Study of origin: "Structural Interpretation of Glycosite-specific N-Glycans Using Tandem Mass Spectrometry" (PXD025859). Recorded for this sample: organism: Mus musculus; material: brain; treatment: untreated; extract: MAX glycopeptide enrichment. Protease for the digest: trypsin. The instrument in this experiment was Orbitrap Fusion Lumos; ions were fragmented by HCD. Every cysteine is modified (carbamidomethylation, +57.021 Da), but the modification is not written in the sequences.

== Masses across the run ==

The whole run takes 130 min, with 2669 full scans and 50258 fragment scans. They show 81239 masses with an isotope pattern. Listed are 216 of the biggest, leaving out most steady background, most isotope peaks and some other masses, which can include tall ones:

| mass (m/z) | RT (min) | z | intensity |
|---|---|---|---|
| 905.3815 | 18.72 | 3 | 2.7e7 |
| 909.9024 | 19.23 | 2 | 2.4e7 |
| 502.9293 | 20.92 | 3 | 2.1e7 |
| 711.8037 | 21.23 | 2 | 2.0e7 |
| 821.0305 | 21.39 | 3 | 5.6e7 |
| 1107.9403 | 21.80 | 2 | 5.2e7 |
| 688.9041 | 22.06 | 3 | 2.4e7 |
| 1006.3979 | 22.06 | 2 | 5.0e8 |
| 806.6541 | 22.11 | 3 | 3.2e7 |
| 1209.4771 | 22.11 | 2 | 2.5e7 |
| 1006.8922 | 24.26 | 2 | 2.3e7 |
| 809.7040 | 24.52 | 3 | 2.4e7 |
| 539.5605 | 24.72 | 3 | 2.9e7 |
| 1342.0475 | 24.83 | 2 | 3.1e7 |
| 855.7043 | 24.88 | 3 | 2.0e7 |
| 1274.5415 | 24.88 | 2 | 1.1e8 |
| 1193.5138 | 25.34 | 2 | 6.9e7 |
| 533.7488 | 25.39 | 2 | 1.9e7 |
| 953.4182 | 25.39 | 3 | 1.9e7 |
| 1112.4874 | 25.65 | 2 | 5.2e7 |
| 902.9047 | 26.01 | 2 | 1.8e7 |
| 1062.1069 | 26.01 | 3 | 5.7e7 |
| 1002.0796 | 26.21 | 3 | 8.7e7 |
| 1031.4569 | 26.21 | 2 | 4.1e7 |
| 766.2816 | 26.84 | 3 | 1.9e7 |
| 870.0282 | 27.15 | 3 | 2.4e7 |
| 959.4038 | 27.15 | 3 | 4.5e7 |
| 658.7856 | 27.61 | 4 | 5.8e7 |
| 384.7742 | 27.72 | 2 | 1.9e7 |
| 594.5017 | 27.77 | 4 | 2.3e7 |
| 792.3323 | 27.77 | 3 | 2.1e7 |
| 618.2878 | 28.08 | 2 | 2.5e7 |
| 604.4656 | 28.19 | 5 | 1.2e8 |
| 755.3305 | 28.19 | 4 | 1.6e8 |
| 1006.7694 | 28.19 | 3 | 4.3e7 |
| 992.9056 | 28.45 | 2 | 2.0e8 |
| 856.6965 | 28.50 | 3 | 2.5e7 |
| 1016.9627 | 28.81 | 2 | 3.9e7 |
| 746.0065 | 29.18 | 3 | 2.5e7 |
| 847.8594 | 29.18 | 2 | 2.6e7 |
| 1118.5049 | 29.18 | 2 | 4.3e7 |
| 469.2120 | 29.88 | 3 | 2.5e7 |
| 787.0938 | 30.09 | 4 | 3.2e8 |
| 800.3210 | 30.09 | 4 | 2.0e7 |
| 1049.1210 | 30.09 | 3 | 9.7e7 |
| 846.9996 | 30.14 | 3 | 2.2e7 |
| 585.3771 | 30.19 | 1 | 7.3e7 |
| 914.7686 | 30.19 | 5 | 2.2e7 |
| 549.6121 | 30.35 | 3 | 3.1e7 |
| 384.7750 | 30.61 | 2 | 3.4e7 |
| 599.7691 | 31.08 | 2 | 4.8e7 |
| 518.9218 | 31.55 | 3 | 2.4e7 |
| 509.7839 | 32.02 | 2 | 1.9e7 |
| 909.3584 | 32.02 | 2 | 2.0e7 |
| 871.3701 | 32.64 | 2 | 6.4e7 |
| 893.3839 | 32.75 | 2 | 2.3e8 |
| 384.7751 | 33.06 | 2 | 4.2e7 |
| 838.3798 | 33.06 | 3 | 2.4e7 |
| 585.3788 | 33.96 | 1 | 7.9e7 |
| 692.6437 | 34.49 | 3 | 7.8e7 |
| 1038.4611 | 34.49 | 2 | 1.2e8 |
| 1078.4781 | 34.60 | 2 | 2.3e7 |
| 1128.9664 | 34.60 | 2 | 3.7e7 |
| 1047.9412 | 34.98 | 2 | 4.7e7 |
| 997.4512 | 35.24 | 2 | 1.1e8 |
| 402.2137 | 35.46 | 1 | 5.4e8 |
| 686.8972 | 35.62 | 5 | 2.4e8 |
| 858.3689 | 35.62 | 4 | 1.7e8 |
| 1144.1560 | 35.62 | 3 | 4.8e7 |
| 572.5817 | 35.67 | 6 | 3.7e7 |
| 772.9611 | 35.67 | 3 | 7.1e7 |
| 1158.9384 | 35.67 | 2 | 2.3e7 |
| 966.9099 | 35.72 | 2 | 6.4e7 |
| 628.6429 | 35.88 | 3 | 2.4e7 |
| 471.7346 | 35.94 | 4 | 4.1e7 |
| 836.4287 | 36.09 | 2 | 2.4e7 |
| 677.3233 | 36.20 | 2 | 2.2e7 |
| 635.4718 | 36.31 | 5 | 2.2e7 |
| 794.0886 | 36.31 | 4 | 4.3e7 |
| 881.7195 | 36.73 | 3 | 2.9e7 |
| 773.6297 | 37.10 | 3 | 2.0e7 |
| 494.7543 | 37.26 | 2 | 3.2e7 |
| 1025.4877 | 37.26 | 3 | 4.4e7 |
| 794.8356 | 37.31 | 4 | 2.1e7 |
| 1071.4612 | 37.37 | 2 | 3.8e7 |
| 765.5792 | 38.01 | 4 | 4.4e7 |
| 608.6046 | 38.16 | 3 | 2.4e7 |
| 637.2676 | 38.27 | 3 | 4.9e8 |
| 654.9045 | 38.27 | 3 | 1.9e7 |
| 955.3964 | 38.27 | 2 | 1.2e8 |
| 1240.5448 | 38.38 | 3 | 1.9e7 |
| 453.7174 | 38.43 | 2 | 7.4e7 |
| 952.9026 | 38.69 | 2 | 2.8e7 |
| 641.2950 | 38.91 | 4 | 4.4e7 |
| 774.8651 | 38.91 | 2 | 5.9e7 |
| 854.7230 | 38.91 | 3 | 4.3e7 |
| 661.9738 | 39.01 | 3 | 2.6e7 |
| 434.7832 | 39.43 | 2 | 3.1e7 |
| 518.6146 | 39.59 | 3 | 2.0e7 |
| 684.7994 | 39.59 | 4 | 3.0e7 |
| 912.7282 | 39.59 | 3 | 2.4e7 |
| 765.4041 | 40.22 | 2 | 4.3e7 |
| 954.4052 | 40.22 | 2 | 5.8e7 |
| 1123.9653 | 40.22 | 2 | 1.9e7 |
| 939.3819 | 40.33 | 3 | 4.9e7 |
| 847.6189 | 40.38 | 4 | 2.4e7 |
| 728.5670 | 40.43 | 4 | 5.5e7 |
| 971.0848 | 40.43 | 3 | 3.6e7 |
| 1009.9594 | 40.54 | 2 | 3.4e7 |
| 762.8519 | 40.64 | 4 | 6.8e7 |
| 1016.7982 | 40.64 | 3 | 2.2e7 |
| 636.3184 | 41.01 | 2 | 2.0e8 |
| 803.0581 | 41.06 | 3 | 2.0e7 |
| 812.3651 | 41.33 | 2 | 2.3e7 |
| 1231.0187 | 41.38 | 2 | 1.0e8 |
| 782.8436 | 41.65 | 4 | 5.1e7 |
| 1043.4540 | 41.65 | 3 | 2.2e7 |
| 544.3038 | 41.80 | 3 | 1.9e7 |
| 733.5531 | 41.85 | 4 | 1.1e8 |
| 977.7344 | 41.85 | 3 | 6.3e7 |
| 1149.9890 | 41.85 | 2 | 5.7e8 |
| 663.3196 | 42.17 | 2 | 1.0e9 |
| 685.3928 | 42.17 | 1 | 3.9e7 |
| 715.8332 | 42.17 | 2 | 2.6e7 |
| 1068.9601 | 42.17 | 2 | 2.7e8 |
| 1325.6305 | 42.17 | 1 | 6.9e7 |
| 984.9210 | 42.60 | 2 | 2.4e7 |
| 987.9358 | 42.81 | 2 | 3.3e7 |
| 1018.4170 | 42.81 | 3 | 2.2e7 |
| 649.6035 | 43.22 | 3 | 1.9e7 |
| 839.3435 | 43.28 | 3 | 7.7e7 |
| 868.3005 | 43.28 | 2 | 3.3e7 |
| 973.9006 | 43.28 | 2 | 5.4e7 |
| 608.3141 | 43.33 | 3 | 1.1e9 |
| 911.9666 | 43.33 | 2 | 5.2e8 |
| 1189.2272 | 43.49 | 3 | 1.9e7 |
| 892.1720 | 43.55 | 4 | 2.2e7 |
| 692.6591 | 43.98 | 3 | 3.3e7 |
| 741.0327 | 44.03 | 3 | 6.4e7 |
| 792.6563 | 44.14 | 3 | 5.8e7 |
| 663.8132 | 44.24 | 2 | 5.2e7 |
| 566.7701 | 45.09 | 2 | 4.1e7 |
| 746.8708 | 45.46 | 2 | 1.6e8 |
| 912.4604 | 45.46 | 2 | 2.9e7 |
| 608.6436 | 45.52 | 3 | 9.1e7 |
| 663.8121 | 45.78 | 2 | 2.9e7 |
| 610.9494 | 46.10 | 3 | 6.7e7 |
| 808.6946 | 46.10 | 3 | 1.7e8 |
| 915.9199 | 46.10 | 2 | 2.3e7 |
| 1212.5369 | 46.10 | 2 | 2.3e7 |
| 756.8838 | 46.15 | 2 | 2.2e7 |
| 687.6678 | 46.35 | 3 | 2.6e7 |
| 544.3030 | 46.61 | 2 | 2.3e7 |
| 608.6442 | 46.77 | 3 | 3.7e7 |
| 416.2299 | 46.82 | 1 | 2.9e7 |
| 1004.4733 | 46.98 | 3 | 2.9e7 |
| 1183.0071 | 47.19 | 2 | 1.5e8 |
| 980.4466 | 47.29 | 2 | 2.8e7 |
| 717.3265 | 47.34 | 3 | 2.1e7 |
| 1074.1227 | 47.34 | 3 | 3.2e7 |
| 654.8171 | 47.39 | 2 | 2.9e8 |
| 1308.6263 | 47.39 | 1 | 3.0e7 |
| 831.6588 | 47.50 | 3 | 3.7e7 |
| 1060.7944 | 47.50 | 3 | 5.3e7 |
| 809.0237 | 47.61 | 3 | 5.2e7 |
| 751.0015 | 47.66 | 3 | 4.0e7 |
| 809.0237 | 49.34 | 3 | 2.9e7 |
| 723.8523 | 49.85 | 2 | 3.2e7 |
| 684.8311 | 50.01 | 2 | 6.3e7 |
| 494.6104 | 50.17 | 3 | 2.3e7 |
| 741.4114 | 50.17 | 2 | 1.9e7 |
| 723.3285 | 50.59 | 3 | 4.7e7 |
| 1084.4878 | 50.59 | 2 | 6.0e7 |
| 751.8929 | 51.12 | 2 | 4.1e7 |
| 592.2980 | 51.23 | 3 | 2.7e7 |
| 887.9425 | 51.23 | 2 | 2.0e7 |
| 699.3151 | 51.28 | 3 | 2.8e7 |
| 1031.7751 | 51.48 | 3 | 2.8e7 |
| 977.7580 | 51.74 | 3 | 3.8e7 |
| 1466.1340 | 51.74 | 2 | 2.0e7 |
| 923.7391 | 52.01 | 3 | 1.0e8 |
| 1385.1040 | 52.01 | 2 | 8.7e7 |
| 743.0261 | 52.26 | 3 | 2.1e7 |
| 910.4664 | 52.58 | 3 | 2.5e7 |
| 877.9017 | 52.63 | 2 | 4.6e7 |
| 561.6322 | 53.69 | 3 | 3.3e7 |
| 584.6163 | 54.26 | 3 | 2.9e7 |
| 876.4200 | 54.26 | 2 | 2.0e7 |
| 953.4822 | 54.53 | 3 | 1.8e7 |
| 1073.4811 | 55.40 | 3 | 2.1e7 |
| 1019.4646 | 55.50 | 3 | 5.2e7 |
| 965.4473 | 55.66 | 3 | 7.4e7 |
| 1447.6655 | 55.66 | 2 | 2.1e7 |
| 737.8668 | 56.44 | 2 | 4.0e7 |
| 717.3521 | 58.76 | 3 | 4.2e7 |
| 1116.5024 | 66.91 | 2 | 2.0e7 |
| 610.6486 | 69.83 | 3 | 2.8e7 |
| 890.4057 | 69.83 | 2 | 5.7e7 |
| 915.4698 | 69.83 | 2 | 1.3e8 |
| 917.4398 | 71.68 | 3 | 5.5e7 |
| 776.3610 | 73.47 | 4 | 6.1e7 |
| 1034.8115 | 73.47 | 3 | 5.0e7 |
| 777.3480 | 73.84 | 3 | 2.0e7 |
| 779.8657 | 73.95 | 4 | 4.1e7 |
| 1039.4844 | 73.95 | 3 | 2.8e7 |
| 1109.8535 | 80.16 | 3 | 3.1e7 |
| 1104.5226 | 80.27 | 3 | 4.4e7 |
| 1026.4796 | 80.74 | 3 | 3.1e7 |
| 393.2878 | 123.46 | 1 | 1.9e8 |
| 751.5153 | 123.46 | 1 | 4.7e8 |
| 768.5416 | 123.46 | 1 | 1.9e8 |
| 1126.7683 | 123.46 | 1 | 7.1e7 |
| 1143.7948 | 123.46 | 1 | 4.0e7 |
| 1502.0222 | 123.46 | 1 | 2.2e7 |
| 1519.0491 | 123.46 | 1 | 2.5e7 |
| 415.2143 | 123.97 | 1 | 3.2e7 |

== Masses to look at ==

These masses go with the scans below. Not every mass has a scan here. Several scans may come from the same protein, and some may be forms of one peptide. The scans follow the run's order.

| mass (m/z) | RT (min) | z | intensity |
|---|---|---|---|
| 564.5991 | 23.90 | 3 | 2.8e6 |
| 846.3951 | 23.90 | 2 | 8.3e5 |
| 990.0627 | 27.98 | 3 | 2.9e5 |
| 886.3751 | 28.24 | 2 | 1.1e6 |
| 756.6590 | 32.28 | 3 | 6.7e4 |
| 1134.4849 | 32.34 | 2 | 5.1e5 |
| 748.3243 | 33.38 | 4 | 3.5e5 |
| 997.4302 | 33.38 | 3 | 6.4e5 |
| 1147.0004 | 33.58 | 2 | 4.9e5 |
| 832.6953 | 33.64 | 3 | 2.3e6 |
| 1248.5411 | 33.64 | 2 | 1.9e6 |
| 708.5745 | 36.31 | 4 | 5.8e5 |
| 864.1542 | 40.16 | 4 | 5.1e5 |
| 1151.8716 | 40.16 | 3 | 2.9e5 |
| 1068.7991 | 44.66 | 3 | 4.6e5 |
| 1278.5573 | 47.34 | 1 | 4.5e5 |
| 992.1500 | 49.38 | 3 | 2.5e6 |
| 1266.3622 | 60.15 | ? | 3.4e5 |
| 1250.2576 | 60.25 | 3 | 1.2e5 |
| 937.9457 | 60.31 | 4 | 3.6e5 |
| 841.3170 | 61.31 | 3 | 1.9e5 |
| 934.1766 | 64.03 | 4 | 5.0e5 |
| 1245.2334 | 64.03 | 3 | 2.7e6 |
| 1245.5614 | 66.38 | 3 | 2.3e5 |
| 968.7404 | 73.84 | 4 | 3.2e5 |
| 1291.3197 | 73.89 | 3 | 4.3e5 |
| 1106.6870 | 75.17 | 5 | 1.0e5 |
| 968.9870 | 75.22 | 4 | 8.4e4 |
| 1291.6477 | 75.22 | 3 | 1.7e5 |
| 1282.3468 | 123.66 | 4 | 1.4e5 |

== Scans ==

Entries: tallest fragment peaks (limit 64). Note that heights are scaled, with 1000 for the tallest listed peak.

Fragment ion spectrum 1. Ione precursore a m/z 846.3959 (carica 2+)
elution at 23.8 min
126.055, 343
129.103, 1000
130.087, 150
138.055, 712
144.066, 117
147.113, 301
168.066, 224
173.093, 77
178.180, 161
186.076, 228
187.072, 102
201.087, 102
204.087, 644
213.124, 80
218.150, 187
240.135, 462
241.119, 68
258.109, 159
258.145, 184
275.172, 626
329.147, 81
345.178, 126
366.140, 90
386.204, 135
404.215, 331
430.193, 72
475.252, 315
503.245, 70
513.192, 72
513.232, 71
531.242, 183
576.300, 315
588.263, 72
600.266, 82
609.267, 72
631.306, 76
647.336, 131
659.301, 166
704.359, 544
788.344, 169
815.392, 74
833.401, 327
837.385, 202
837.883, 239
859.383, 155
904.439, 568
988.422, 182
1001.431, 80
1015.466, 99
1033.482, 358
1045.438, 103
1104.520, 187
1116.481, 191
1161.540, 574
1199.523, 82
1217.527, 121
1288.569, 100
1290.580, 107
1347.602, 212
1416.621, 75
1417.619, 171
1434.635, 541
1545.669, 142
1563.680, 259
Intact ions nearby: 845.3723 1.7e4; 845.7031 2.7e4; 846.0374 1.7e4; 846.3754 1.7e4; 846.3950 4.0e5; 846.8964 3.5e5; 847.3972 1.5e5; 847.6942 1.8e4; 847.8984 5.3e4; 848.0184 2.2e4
Putative peptide: KESGEGAEAEGATAEGAK
Estimated confidence: high
From: Myristoylated alanine-rich C-kinase substrate (Marcks, P26645)
Assigned peaks: y1 at 147.113 | y2 at 218.150 | y3 at 275.172 | y4 at 404.215 | y5 at 475.252 | y6 at 576.300 | y7 at 647.336 | y8 at 704.359 | y9 at 833.401 | y10 at 904.439 | y11 at 1033.482 | y12 at 1104.520 | y13 at 1161.540 | y14 at 1290.580 | y15 at 1347.602 | y16 at 1434.635 | y17 at 1563.680 | b2 at 258.145 | b3 at 345.178 | b5 at 531.242 | b6 at 588.263 | b7 at 659.301 | b8 at 788.344 | b9 at 859.383 | b9 2+ at 430.193 | b10 at 988.422 | b11 at 1045.438 | b12 at 1116.481 | b13 at 1217.527 | b13 2+ at 609.267 | b14 at 1288.569 | b15 at 1417.619 | b17 at 1545.669 | y1-H2O at 129.103 | y1-NH3 at 130.087 | y4-H2O at 386.204 | y9-H2O at 815.392 | y11-H2O at 1015.466 | y16-H2O at 1416.621 | b2-H2O at 240.135 | b2-NH3 at 241.119 | b5-H2O at 513.232 | b13-H2O at 1199.523 | b13-H2O 2+ at 600.266 | a5 at 503.245 | a7 at 631.306 | precursor-H2O 2+ at 837.385 | precursor-NH3 2+ at 837.883 | int(AT) at 173.093 | int(GE) at 187.072 | int(AE) at 201.087 | int(EGA) at 258.109 | int(GAEA) at 329.147

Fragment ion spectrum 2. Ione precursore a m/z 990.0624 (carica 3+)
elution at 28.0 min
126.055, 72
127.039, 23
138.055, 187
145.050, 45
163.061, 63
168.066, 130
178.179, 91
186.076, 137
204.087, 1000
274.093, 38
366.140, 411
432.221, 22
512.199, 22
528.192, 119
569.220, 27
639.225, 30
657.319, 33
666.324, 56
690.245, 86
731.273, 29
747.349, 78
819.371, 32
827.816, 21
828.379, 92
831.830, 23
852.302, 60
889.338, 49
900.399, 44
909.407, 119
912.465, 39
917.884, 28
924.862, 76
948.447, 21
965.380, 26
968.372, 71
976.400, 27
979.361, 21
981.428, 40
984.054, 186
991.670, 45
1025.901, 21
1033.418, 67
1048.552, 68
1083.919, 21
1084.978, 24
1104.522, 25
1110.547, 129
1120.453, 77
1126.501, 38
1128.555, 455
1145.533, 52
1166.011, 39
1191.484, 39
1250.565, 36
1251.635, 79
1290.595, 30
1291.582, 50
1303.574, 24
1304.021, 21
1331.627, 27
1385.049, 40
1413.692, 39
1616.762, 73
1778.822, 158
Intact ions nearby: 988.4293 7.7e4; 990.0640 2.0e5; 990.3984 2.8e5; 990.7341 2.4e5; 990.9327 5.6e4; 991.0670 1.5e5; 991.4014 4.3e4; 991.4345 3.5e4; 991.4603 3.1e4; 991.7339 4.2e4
Putative peptide: EKEKEEEEEEEDEDASGGDQDQEER
Estimated confidence: low
From: Double-strand-break repair protein rad21 homolog (Rad21, Q61550), if the peptide is right
Assigned peaks: y8 at 976.400 | y9 at 1033.418 | y10 at 1120.453 | y11 at 1191.484 | b13 2+ at 831.830 | b14 2+ at 889.338 | b15 2+ at 924.862 | b16 2+ at 968.372 | precursor-H2O 3+ at 984.054

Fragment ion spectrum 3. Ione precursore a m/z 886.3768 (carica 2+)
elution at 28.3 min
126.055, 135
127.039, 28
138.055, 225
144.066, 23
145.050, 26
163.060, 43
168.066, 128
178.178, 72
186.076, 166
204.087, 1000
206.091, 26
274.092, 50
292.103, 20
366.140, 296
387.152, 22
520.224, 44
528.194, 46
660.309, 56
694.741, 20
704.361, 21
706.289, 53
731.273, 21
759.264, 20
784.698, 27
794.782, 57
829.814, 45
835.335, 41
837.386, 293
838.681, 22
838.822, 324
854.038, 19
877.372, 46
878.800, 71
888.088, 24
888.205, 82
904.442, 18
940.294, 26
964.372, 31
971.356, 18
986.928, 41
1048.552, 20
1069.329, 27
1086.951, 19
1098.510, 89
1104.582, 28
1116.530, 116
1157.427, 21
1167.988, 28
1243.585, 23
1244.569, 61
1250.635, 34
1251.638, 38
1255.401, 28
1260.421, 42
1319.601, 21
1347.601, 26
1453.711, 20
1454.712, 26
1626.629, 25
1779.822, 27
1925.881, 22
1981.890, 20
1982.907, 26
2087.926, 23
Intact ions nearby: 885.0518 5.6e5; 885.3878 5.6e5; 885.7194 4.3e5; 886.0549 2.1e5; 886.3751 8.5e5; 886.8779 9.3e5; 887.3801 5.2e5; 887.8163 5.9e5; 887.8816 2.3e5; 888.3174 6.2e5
Putative peptide: KES(+79.97)GEGAEAEGATAEGAK
Estimated confidence: low
From: Myristoylated alanine-rich C-kinase substrate (Marcks, P26645), if the peptide is right
Assigned peaks: y8 at 704.361 | y10 at 904.442 | y15 at 1347.601 | y17-NH3 at 1626.629 | precursor-H3PO4 2+ at 837.386 | precursor-H2O 2+ at 877.372

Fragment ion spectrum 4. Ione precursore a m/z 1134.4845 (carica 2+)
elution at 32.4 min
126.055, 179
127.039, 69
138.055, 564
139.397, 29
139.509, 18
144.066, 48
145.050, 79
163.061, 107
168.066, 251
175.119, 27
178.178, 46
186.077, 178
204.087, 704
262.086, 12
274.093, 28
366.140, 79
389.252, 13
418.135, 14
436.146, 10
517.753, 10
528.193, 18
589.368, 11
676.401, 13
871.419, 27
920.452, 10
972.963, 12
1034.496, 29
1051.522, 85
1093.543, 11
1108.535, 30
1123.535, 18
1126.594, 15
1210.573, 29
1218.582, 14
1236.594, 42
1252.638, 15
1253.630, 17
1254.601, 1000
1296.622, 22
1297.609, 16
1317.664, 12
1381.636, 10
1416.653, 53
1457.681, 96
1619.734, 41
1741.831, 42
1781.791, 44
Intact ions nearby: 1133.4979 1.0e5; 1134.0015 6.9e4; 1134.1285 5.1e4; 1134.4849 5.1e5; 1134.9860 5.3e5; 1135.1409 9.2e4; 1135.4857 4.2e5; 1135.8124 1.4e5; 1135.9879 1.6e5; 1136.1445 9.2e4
Putative peptide: TCNSSLTLR, glycosylated (about 1216 Da of glycan, composition uncertain)
Estimated confidence: fairly high
From: Metabotropic glutamate receptor 5 (Grm5, Q3UVX5)
Assigned peaks: y1 at 175.119 | y3 at 389.252 | y5 at 589.368 | y6 at 676.401 | b2 at 262.086 | ox HexNAc fragment at 138.055 | ox HexNAc fragment at 144.066 | ox HexNAc-2H2O at 168.066 | ox HexNAc-H2O at 186.077 | ox HexNAc at 204.087 | ox HexHexNAc at 366.140 | ox Hex2HexNAc at 528.193 | Y0 at 1051.522 | Y1 at 1254.601 | Y2 at 1457.681 | Y3 at 1619.734 | Y4 at 1781.791

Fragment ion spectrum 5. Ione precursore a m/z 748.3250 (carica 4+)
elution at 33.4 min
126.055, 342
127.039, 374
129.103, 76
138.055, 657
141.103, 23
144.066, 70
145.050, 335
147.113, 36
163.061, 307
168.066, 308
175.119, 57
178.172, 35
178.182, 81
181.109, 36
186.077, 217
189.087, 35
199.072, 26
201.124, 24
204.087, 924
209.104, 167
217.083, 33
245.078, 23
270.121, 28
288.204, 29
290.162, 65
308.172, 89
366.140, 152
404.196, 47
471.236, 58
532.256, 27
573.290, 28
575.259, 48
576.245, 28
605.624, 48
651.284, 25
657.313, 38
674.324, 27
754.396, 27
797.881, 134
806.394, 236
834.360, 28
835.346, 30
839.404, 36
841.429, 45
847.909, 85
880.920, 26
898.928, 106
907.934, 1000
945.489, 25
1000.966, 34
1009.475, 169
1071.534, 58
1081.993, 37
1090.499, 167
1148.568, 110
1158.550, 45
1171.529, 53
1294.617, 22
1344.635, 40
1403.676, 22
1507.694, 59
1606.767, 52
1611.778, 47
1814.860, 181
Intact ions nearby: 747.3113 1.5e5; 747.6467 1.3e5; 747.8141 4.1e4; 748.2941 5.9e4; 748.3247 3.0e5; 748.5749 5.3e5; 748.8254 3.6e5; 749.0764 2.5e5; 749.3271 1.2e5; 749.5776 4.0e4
Putative peptide: HAVYWNSSNQHLR carrying about 1379 Da of N-glycan of unsettled composition
Estimated confidence: fairly high
From: Ephrin-A3 (Efna3, O08545)
Assigned peaks: y1 at 175.119 | y2 at 288.204 | y6 at 754.396 | y7 at 841.429 | y11 at 1403.676 | b2 at 209.104 | b3 at 308.172 | b4 at 471.236 | b5 at 657.313 | b3-H2O at 290.162 | a2 at 181.109 | ox HexNAc fragment at 138.055 | ox HexNAc fragment at 144.066 | ox HexNAc-2H2O at 168.066 | ox HexNAc-H2O at 186.077 | ox HexNAc at 204.087 | ox HexHexNAc at 366.140 | Y1 3+ at 605.624 | Y0 2+ at 806.394 | Y1 2+ at 907.934 | Y2 2+ at 1009.475 | Y3 2+ at 1090.499 | Y4 2+ at 1171.529 | Y0 at 1611.778 | Y1 at 1814.860

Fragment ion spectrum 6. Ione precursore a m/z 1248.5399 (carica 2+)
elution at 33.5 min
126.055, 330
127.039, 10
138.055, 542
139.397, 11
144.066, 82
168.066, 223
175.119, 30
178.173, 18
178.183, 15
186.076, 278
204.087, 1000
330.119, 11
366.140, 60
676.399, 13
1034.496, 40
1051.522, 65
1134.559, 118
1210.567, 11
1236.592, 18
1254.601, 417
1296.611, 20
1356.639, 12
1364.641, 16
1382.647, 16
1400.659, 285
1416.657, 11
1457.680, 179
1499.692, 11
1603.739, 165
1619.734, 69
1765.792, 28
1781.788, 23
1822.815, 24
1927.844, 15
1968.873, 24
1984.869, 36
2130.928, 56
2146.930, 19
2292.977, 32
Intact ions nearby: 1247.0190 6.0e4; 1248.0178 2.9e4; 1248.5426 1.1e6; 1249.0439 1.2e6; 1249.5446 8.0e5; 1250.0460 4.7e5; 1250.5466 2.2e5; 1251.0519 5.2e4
Putative peptide: TCNSSLTLR with an N-glycan of about 1445 Da, composition not settled
Estimated confidence: fairly high
From: Metabotropic glutamate receptor 5 (Grm5, Q3UVX5)
Assigned peaks: y1 at 175.119 | y6 at 676.399 | ox HexNAc fragment at 138.055 | ox HexNAc fragment at 144.066 | ox HexNAc-2H2O at 168.066 | ox HexNAc-H2O at 186.076 | ox HexNAc at 204.087 | ox HexHexNAc at 366.140 | Y0 at 1051.522 | Y1 at 1254.601 | Y1+Fuc at 1400.659 | Y2 at 1457.680 | Y2+Fuc at 1603.739 | Y3 at 1619.734 | Y4 at 1781.788

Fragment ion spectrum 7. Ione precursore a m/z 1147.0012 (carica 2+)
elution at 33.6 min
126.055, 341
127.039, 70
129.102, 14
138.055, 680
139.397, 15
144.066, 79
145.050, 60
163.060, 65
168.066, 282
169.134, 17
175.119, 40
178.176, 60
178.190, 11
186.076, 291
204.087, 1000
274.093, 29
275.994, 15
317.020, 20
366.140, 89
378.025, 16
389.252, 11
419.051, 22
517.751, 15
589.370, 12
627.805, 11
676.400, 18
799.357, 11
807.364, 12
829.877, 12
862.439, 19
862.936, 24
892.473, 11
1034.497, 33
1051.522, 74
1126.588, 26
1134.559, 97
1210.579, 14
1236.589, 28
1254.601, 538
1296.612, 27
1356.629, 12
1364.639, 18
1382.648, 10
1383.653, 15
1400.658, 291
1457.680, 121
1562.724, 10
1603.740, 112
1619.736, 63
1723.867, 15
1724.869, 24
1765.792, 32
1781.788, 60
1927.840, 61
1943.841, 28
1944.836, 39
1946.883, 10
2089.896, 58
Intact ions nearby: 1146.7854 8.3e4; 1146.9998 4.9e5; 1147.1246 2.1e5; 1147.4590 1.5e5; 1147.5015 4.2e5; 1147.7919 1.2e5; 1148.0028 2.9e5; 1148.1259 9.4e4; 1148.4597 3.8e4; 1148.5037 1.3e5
Putative peptide: TCNSSLTLR with an N-glycan of about 1241 Da, composition not settled
Estimated confidence: fairly high
From: Metabotropic glutamate receptor 5 (Grm5, Q3UVX5)
Assigned peaks: y1 at 175.119 | y3 at 389.252 | y5 at 589.370 | y6 at 676.400 | ox HexNAc fragment at 138.055 | ox HexNAc fragment at 144.066 | ox HexNAc-2H2O at 168.066 | ox HexNAc-H2O at 186.076 | ox HexNAc at 204.087 | ox HexHexNAc at 366.140 | Y1 2+ at 627.805 | Y0 at 1051.522 | Y1 at 1254.601 | Y1+Fuc at 1400.658 | Y2 at 1457.680 | Y2+Fuc at 1603.740 | Y3 at 1619.736 | Y4 at 1781.788 | Y5 at 1943.841 | Y5 isotope at 1944.836

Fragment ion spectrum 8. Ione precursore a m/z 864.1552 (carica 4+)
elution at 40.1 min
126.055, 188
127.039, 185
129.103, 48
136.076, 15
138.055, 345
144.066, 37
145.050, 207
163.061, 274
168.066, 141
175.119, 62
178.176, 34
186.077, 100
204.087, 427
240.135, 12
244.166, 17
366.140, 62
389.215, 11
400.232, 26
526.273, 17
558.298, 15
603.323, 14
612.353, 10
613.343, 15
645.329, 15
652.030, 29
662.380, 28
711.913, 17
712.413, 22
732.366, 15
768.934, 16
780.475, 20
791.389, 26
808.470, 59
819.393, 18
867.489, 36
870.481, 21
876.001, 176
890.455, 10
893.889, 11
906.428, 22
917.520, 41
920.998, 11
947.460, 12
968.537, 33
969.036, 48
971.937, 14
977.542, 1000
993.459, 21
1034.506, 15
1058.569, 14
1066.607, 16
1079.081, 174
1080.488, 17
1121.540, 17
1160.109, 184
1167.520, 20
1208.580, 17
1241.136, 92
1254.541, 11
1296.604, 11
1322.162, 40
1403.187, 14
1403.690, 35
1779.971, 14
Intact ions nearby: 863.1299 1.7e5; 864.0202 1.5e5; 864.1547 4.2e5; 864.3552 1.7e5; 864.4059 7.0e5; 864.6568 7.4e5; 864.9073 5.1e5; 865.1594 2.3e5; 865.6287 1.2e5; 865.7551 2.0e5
Putative peptide: LTNVTRPTGVVTSLHR with an N-glycan of about 1703 Da, composition not settled
Estimated confidence: fairly high
From: Teneurin-2 (Tenm2, Q9WTS5)
Assigned peaks: y1 at 175.119 | y5 at 613.343 | y6 at 712.413 | y10 at 1066.607 | y12 2+ at 662.380 | y13 2+ at 711.913 | y14 2+ at 768.934 | ox HexNAc fragment at 138.055 | ox HexNAc fragment at 144.066 | ox HexNAc-2H2O at 168.066 | ox HexNAc-H2O at 186.077 | ox HexNAc at 204.087 | ox HexHexNAc at 366.140 | Y1 3+ at 652.030 | Y0 2+ at 876.001 | Y1 2+ at 977.542 | Y2 2+ at 1079.081 | Y3 2+ at 1160.109 | Y4 2+ at 1241.136 | Y5 2+ at 1322.162

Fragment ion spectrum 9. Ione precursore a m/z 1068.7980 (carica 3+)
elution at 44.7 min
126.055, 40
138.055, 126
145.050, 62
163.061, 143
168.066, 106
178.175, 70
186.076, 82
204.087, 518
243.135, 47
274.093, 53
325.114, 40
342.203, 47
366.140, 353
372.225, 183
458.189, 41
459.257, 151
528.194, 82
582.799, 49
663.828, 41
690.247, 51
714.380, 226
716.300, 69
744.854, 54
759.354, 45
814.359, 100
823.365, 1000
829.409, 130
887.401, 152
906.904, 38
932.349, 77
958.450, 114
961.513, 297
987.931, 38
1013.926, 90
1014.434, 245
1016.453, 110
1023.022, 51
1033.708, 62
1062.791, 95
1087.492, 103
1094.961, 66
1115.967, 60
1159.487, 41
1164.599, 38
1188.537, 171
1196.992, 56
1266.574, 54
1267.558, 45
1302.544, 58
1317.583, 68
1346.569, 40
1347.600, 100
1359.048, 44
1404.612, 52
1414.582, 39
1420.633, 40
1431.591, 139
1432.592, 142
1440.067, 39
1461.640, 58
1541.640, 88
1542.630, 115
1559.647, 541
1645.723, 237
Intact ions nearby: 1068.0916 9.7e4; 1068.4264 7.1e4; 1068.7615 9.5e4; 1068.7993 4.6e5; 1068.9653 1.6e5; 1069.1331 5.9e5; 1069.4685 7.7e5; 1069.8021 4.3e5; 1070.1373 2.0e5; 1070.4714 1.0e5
Putative peptide: ELVGDTGSQEGDNEQPSGSETEEDPSASPQK
Estimated confidence: high
From: Small integral membrane protein 13 (Smim13, E9Q942)
Assigned peaks: y3 at 372.225 | y4 at 459.257 | y7 at 714.380 | y8 at 829.409 | y9 at 958.450 | y10 at 1087.492 | y11 at 1188.537 | y12 at 1317.583 | y13 at 1404.612 | y14 at 1461.640 | y16 at 1645.723 | y16 2+ at 823.365 | y21 2+ at 1094.961 | y22 2+ at 1159.487 | b2 at 243.135 | b3 at 342.203 | b8 at 759.354 | b10 at 1016.453 | b13 at 1302.544 | b14 at 1431.591 | b15 at 1559.647 | y16-H2O 2+ at 814.359 | b15-H2O at 1541.640 | b15-NH3 at 1542.630 | precursor-H2O 3+ at 1062.791 | int(PSGSE) at 458.189 | b14 isotope at 1432.592

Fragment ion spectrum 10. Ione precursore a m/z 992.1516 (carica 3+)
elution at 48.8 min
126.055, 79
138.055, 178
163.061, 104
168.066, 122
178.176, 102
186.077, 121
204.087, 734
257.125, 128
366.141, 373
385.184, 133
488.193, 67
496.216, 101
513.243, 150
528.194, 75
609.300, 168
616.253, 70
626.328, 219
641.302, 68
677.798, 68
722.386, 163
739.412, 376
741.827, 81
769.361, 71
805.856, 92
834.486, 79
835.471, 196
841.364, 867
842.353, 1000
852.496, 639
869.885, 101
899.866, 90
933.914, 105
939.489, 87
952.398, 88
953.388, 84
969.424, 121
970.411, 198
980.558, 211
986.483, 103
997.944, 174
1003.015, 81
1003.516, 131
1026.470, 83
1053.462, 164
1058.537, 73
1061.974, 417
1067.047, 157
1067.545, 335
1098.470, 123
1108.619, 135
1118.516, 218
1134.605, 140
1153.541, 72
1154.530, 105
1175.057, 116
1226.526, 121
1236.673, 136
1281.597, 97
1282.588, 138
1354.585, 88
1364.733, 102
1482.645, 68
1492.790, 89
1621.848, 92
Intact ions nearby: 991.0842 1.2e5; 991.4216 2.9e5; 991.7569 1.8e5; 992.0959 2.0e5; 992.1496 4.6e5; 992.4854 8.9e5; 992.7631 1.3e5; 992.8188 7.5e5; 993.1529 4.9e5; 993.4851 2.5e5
Putative peptide: QQQQLLIQQQQQQQQQQPQQNHMS picked at isotope +1
Estimated confidence: fairly high
From: Protein lin-7 homolog A (Lin7a, Q8JZS0)
Assigned peaks: y4 at 488.193 | y5 at 616.253 | y7 at 841.364 | y8 at 969.424 | b2 at 257.125 | b3 at 385.184 | b4 at 513.243 | b5 at 626.328 | b6 at 739.412 | b7 at 852.496 | b8 at 980.558 | b9 at 1108.619 | b10 at 1236.673 | b11 at 1364.733 | b12 at 1492.790 | y8-NH3 at 952.398 | b4-NH3 at 496.216 | b5-NH3 at 609.300 | b6-NH3 at 722.386 | b7-H2O at 834.486 | b7-NH3 at 835.471

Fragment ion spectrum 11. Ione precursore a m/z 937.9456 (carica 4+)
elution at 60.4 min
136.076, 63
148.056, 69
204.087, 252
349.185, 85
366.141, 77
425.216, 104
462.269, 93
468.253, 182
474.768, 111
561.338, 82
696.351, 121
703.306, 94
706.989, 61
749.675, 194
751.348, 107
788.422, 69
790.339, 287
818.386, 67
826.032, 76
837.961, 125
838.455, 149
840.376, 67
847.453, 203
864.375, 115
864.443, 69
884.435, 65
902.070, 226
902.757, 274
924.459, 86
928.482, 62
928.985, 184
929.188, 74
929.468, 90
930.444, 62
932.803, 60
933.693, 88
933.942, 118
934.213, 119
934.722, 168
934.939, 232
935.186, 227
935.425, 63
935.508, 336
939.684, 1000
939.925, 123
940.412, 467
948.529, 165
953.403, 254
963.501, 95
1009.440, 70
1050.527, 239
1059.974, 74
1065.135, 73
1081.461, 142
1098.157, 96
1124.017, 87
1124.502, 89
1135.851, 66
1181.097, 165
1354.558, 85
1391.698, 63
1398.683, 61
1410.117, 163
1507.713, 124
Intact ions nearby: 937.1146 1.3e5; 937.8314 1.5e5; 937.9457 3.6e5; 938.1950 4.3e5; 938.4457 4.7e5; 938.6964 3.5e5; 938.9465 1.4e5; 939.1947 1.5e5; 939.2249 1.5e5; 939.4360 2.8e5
Putative peptide: KHQVVQDLPPANTFVGTGDTTSTGSEQYSDYSYR
Estimated confidence: fairly high
From: Protocadherin 1 (Pcdh1, F7BJK1)
Assigned peaks: y3 at 425.216 | y5 at 703.306 | y6 at 790.339 | y7 at 953.403 | y8 at 1081.461 | y11 at 1354.558 | b8 at 948.529 | b8 2+ at 474.768 | b14 2+ at 788.422 | b15 2+ at 837.961 | b27 2+ at 1398.683 | precursor-NH3 4+ at 933.693 | immonium Y at 136.076 | b15 2+ isotope at 838.455 | precursor-NH3 4+ isotope at 933.942

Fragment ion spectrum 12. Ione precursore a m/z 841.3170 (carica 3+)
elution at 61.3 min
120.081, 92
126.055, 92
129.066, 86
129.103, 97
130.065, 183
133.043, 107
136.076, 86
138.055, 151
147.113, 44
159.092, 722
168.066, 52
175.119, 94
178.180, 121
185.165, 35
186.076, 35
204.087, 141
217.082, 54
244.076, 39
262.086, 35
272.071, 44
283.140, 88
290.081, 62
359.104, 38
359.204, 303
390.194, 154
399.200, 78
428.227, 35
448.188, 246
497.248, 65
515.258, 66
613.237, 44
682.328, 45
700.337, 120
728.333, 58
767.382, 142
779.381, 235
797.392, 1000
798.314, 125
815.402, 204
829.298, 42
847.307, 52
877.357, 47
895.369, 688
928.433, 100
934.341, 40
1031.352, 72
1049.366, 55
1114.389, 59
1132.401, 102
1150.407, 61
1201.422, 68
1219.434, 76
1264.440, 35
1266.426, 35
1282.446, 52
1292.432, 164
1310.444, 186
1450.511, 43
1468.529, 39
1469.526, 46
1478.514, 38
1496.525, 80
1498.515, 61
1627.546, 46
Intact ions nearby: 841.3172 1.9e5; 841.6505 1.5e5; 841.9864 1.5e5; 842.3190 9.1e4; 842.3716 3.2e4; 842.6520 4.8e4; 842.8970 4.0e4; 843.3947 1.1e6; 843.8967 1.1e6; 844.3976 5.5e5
Putative peptide: ECSEFGHSDTCWMPGQSS(+79.97)PSR
Estimated confidence: fairly high
Other contenders: ECSEFGHSDTCWMPGQS(+79.97)SPSR (very low)
From: Protocadherin 1 (Pcdh1, F7BJK1)
Assigned peaks (best match): y1 at 175.119 | y3 at 359.204 | y5 at 613.237 | y7 at 798.314 | y8 at 895.369 | y8 2+ at 448.188 | b2 at 290.081 | b7 at 847.307 | b8 at 934.341 | b9 at 1049.366 | b10 at 1150.407 | b11 at 1310.444 | b12 at 1496.525 | y4-H3PO4 at 428.227 | y5-H3PO4 at 515.258 | y7-H3PO4 at 700.337 | y8-H3PO4 at 797.392 | y8-H2O at 877.357 | y8-H3PO4 2+ at 399.200 | y9-H3PO4 at 928.433 | b2-H2O at 272.071 | b3-H2O at 359.104 | b7-H2O at 829.298 | b9-H2O at 1031.352 | b10-H2O at 1132.401 | b11-H2O at 1292.432 | b12-H2O at 1478.514 | a2 at 262.086 | a11 at 1282.446 | a12 at 1468.529 | int(SE) at 217.082 | int(PGQ) at 283.140 | immonium F at 120.081 | immonium C(cam) at 133.043 | immonium W at 159.092 | a12 isotope at 1469.526

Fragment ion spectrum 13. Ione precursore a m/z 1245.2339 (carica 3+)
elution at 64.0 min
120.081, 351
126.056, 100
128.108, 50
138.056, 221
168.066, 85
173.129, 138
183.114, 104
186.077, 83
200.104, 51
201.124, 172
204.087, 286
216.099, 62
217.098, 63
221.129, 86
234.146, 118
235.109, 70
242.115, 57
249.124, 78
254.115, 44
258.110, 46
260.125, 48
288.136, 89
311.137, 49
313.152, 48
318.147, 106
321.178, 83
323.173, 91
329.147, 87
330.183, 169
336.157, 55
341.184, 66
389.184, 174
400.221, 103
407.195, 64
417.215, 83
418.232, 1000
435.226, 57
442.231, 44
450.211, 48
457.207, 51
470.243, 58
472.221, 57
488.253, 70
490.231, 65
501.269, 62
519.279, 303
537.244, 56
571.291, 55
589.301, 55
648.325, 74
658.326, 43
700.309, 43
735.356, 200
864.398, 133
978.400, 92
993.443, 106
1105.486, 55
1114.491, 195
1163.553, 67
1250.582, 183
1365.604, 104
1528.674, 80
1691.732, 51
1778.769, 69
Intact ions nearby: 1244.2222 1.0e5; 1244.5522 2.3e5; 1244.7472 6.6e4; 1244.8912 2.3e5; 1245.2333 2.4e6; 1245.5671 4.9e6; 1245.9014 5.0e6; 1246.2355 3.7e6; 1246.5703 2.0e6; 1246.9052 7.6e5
Putative peptide: VTFSATSQAQELQDPSQHSYYDSGLEESETPSSK
Estimated confidence: high
From: Protocadherin 1 (Pcdh1, F7BJK1)
Assigned peaks: y2 at 234.146 | y3 at 321.178 | y4 at 418.232 | y5 at 519.279 | y6 at 648.325 | y7 at 735.356 | y8 at 864.398 | y9 at 993.443 | y11 at 1163.553 | y12 at 1250.582 | y13 at 1365.604 | y14 at 1528.674 | y15 at 1691.732 | y16 at 1778.769 | y20 2+ at 1114.491 | b2 at 201.124 | b4 at 435.226 | y4-H2O at 400.221 | y5-H2O at 501.269 | y20-H2O 2+ at 1105.486 | b2-H2O at 183.114 | b3-H2O at 330.183 | b4-H2O at 417.215 | b5-H2O at 488.253 | b6-H2O at 589.301 | a2 at 173.129 | int(QA) at 200.104 | int(SQ) at 216.099 | int(FS-H2O) at 217.098 | int(TF-CO) at 221.129 | int(FS) at 235.109 | int(SAT-H2O) at 242.115 | int(TF) at 249.124 | int(QE) at 258.110 | int(SAT) at 260.125 | int(AQE-H2O) at 311.137 | int(PSQ) at 313.152 | int(TFS-H2O) at 318.147 | int(AQE) at 329.147 | int(TFS) at 336.157 | int(TFSA) at 407.195 | int(AQEL) at 442.231 | int(PSQH) at 450.211 | int(QAQE) at 457.207 | int(PSQHS) at 537.244 | int(PSQHSY) at 700.309 | immonium F at 120.081

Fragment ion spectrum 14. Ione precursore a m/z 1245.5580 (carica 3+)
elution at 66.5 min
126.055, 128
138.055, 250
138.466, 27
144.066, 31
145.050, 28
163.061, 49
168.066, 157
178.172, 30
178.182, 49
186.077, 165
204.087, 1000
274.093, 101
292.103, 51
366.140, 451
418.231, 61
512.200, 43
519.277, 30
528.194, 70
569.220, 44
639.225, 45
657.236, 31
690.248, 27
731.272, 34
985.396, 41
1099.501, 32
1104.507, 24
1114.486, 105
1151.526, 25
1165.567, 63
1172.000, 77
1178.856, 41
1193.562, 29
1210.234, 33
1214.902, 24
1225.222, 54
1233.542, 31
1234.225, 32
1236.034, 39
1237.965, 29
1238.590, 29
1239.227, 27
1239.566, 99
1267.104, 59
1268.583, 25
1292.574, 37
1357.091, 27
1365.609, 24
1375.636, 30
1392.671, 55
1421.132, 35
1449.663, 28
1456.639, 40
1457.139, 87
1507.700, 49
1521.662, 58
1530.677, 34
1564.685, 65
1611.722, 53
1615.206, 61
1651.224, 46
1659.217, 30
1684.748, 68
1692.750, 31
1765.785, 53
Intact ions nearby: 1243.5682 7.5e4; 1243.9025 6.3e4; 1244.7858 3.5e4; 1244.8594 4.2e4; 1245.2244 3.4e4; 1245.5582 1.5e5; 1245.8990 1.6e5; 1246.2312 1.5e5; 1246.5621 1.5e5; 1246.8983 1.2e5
Against scan 13, the neutral mass is about 0.97 Da heavier. Shared peaks include scan 13's y4, y5, y13 and y20 2+.
Putative peptide: VTFSATSQ(+0.98)AQELQDPSQHSYYDSGLEESETPSSK
Estimated confidence: low
Other contenders: VTFSATSQAQ(+0.98)ELQDPSQHSYYDSGLEESETPSSK (very low)
From: Protocadherin 1 (Pcdh1, F7BJK1)
Assigned peaks (best match): y4 at 418.231 | y5 at 519.277 | y13 at 1365.609 | y20 2+ at 1114.486 | y21 2+ at 1172.000 | y22 2+ at 1236.034 | y23 2+ at 1292.574 | y24 2+ at 1357.091 | y25 2+ at 1421.132 | y26 2+ at 1456.639 | y28 2+ at 1564.685 | y29 2+ at 1615.206 | y32 3+ at 1178.856 | b11 at 1151.526 | b13 at 1392.671 | b14 at 1507.700 | b30 2+ at 1659.217 | y12-NH3 at 1233.542 | b13-NH3 at 1375.636 | precursor-H2O 3+ at 1239.566 | y26 2+ isotope at 1457.139

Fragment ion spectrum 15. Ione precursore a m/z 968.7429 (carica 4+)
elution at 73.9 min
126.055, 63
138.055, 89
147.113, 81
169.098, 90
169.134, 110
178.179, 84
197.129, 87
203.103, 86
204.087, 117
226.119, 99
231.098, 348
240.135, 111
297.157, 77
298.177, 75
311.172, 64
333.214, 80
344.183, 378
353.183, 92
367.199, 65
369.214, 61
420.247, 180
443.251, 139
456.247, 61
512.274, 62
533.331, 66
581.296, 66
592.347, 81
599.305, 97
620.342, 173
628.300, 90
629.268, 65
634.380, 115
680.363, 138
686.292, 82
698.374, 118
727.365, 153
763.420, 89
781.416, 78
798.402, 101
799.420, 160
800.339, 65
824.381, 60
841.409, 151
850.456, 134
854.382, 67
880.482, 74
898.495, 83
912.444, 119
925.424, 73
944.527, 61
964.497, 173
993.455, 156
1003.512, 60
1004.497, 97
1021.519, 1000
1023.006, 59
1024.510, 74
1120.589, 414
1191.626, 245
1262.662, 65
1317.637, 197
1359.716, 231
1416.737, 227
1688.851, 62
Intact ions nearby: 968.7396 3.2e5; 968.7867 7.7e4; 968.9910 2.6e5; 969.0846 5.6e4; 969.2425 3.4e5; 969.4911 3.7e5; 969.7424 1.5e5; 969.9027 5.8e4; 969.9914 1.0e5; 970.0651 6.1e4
Putative peptide: TELVSSVTVAPVTSENVNPVCSGGAGPAAVGNSETLSSVK
Estimated confidence: fairly high
From: G protein-regulated inducer of neurite outgrowth 1 (Gprin1, Q3UNH4)
Assigned peaks: y1 at 147.113 | y3 at 333.214 | y4 at 420.247 | y5 at 533.331 | y6 at 634.380 | y7 at 763.420 | y8 at 850.456 | y9 at 964.497 | y10 at 1021.519 | y11 at 1120.589 | y12 at 1191.626 | y13 at 1262.662 | y14 at 1359.716 | y14 2+ at 680.363 | y15 at 1416.737 | y19 at 1688.851 | y22 2+ at 1023.006 | b2 at 231.098 | b3 at 344.183 | b4 at 443.251 | y10-H2O at 1003.512 | y10-NH3 at 1004.497 | b5-H2O at 512.274 | b6-H2O at 599.305 | b7-H2O at 698.374 | b8-H2O at 799.420 | b9-H2O at 898.495 | a2 at 203.103 | int(AP) at 169.098 | int(PV-CO) at 169.134 | int(PV) at 197.129 | int(AGP) at 226.119 | int(PAA) at 240.135 | int(AGPA) at 297.157 | int(PVT) at 298.177 | int(VNP) at 311.172 | int(TVAP) at 369.214 | int(PVTSEN) at 628.300

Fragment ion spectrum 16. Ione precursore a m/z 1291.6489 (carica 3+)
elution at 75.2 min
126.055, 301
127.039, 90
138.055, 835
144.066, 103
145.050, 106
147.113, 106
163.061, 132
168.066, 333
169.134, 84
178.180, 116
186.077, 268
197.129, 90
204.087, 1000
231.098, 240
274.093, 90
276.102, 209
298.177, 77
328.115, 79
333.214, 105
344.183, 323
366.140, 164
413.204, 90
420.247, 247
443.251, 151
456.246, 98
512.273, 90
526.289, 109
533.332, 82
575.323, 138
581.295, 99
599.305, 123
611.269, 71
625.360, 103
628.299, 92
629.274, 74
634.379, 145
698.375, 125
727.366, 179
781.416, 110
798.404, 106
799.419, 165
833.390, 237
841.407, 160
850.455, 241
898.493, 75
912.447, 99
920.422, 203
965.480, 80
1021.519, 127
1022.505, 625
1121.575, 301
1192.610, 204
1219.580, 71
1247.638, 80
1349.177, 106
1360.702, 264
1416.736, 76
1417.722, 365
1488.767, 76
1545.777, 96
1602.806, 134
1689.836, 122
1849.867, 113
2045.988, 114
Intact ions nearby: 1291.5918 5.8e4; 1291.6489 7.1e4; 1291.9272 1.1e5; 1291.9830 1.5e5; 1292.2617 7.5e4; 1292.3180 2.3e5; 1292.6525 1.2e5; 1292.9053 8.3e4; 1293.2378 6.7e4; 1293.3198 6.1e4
Relative to scan 15, this peptide measures about 0.98 Da heavier. Shared peaks include scan 15's b3, b4, y1, y3, y4, y5, y6 and y8. Moved by the same mass: scan 15's y9 to 965.480, y10 to 1022.505, y11 to 1121.575, y12 to 1192.610, y14 to 1360.702.
Putative peptide: TELVSSVTVAPVTSENVNPVCSGGAGPAAVGN(+0.98)SETLSSVK
Estimated confidence: high
From: G protein-regulated inducer of neurite outgrowth 1 (Gprin1, Q3UNH4)
Assigned peaks: y1 at 147.113 | y3 at 333.214 | y4 at 420.247 | y5 at 533.332 | y6 at 634.379 | y8 at 850.455 | y9 at 965.480 | y10 at 1022.505 | y11 at 1121.575 | y12 at 1192.610 | y14 at 1360.702 | y15 at 1417.722 | y16 at 1488.767 | y17 at 1545.777 | y18 at 1602.806 | y19 at 1689.836 | y20 at 1849.867 | y22 at 2045.988 | b2 at 231.098 | b3 at 344.183 | b4 at 443.251 | b5-H2O at 512.273 | b6-H2O at 599.305 | b7-H2O at 698.375 | b8-H2O at 799.419 | b9-H2O at 898.493 | int(PV-CO) at 169.134 | int(PV) at 197.129 | int(PVT) at 298.177 | int(PVTSEN) at 628.299

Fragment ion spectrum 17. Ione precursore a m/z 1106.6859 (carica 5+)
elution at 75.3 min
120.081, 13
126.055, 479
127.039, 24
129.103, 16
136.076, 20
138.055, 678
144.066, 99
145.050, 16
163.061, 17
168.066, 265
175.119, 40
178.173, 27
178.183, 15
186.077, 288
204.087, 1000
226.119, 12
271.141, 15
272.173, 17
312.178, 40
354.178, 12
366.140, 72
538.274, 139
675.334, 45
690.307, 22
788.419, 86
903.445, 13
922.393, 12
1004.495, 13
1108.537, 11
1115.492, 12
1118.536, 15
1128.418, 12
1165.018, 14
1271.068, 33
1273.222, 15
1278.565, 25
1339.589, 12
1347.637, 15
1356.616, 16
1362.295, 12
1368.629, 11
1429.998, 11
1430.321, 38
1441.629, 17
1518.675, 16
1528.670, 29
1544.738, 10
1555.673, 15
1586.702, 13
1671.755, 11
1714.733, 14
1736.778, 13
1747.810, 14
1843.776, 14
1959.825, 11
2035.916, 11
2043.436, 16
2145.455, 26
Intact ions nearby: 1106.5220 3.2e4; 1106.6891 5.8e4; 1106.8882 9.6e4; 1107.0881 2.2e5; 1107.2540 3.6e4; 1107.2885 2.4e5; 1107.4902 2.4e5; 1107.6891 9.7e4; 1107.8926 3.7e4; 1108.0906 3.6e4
Putative peptide: no peptide assigned

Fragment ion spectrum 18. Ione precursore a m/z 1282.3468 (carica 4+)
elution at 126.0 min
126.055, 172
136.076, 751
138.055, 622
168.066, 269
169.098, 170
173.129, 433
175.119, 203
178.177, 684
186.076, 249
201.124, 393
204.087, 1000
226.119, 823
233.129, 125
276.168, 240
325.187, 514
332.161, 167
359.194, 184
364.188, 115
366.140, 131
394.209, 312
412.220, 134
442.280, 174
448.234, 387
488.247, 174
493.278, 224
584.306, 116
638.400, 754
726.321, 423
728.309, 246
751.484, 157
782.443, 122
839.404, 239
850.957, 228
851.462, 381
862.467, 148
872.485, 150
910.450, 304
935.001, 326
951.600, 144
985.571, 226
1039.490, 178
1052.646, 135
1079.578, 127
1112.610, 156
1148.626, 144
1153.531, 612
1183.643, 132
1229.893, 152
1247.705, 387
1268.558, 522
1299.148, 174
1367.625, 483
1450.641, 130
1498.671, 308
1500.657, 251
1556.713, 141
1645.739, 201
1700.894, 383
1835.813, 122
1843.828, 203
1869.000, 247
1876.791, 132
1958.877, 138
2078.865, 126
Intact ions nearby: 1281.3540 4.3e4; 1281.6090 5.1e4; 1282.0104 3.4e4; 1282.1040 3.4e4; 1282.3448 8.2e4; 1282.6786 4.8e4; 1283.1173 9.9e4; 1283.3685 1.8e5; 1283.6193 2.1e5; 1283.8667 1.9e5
Putative peptide: no confident match
A peptide near this m/z would explain some peaks: KGSITSVQAIYVPADDLTDPAPATTFAHLDATTVLSR, 3+, precursor 1281.67. Ions: y1 at 175.119 | y8 at 862.467 | b9 at 872.485 | b10 at 985.571 | y10 at 1112.610 | b11 at 1148.626 | y11 at 1183.643 | b12 at 1247.705 | y16 at 1700.894

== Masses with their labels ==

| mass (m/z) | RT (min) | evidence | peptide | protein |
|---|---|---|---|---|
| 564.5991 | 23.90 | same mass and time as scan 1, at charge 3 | KESGEGAEAEGATAEGAK | Marcks |
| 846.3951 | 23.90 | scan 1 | KESGEGAEAEGATAEGAK | Marcks |
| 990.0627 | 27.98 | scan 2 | EKEKEEEEEEEDEDASGGDQDQEER (uncertain) | Rad21, if the peptide is right |
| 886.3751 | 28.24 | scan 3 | KES(+79.97)GEGAEAEGATAEGAK (only a guess) | Marcks, if the peptide is right |
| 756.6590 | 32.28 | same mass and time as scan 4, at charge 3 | TCNSSLTLR with an N-glycan of about 1216 Da, composition not settled | Grm5 |
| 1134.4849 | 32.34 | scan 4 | TCNSSLTLR with an N-glycan of about 1216 Da, composition not settled | Grm5 |
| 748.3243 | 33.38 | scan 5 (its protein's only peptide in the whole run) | HAVYWNSSNQHLR plus an N-glycan near 1379 Da; its composition is open | Efna3 (rests on one peptide) |
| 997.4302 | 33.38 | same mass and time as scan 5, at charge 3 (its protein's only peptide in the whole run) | HAVYWNSSNQHLR, glycosylated (about 1379 Da of glycan, composition uncertain) | Efna3 (rests on one peptide) |
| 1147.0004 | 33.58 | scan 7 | TCNSSLTLR carrying about 1241 Da of N-glycan of unsettled composition | Grm5 |
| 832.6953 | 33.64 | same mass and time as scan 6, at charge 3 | TCNSSLTLR carrying about 1445 Da of N-glycan of unsettled composition | Grm5 |
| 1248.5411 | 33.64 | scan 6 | TCNSSLTLR plus an N-glycan near 1445 Da; its composition is open | Grm5 |
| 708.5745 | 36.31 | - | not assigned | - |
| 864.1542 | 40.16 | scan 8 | LTNVTRPTGVVTSLHR with an N-glycan of about 1703 Da, composition not settled | Tenm2 |
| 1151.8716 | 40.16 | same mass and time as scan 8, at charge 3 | LTNVTRPTGVVTSLHR with an N-glycan of about 1703 Da, composition not settled | Tenm2 |
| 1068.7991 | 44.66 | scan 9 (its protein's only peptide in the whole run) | ELVGDTGSQEGDNEQPSGSETEEDPSASPQK | Smim13 (rests on one peptide) |
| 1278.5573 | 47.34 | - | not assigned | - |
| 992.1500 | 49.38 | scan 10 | QQQQLLIQQQQQQQQQQPQQNHMS picked at isotope +1 | Lin7a |
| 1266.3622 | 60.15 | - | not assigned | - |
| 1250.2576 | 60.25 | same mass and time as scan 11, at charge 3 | KHQVVQDLPPANTFVGTGDTTSTGSEQYSDYSYR | Pcdh1 |
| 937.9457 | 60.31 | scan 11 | KHQVVQDLPPANTFVGTGDTTSTGSEQYSDYSYR | Pcdh1 |
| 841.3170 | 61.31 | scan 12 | ECSEFGHSDTCWMPGQSS(+79.97)PSR (site uncertain) | Pcdh1 |
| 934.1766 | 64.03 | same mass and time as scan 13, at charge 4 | VTFSATSQAQELQDPSQHSYYDSGLEESETPSSK | Pcdh1 |
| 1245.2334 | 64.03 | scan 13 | VTFSATSQAQELQDPSQHSYYDSGLEESETPSSK | Pcdh1 |
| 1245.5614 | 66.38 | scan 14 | VTFSATSQ(+0.98)AQELQDPSQHSYYDSGLEESETPSSK (site uncertain) | Pcdh1 |
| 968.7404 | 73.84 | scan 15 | TELVSSVTVAPVTSENVNPVCSGGAGPAAVGNSETLSSVK | Gprin1 |
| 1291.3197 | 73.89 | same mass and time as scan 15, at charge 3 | TELVSSVTVAPVTSENVNPVCSGGAGPAAVGNSETLSSVK | Gprin1 |
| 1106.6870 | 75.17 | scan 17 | not assigned | - |
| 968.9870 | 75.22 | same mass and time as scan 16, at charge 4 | TELVSSVTVAPVTSENVNPVCSGGAGPAAVGN(+0.98)SETLSSVK | Gprin1 |
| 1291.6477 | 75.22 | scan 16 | TELVSSVTVAPVTSENVNPVCSGGAGPAAVGN(+0.98)SETLSSVK | Gprin1 |
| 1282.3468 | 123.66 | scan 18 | not assigned | - |

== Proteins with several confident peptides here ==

- Scans 11, 12, 13 and 14: 3 peptides of Protocadherin 1 (Pcdh1, F7BJK1). These scans cover residues 829-862, 878-911 and 962-982 of its 1077 residues.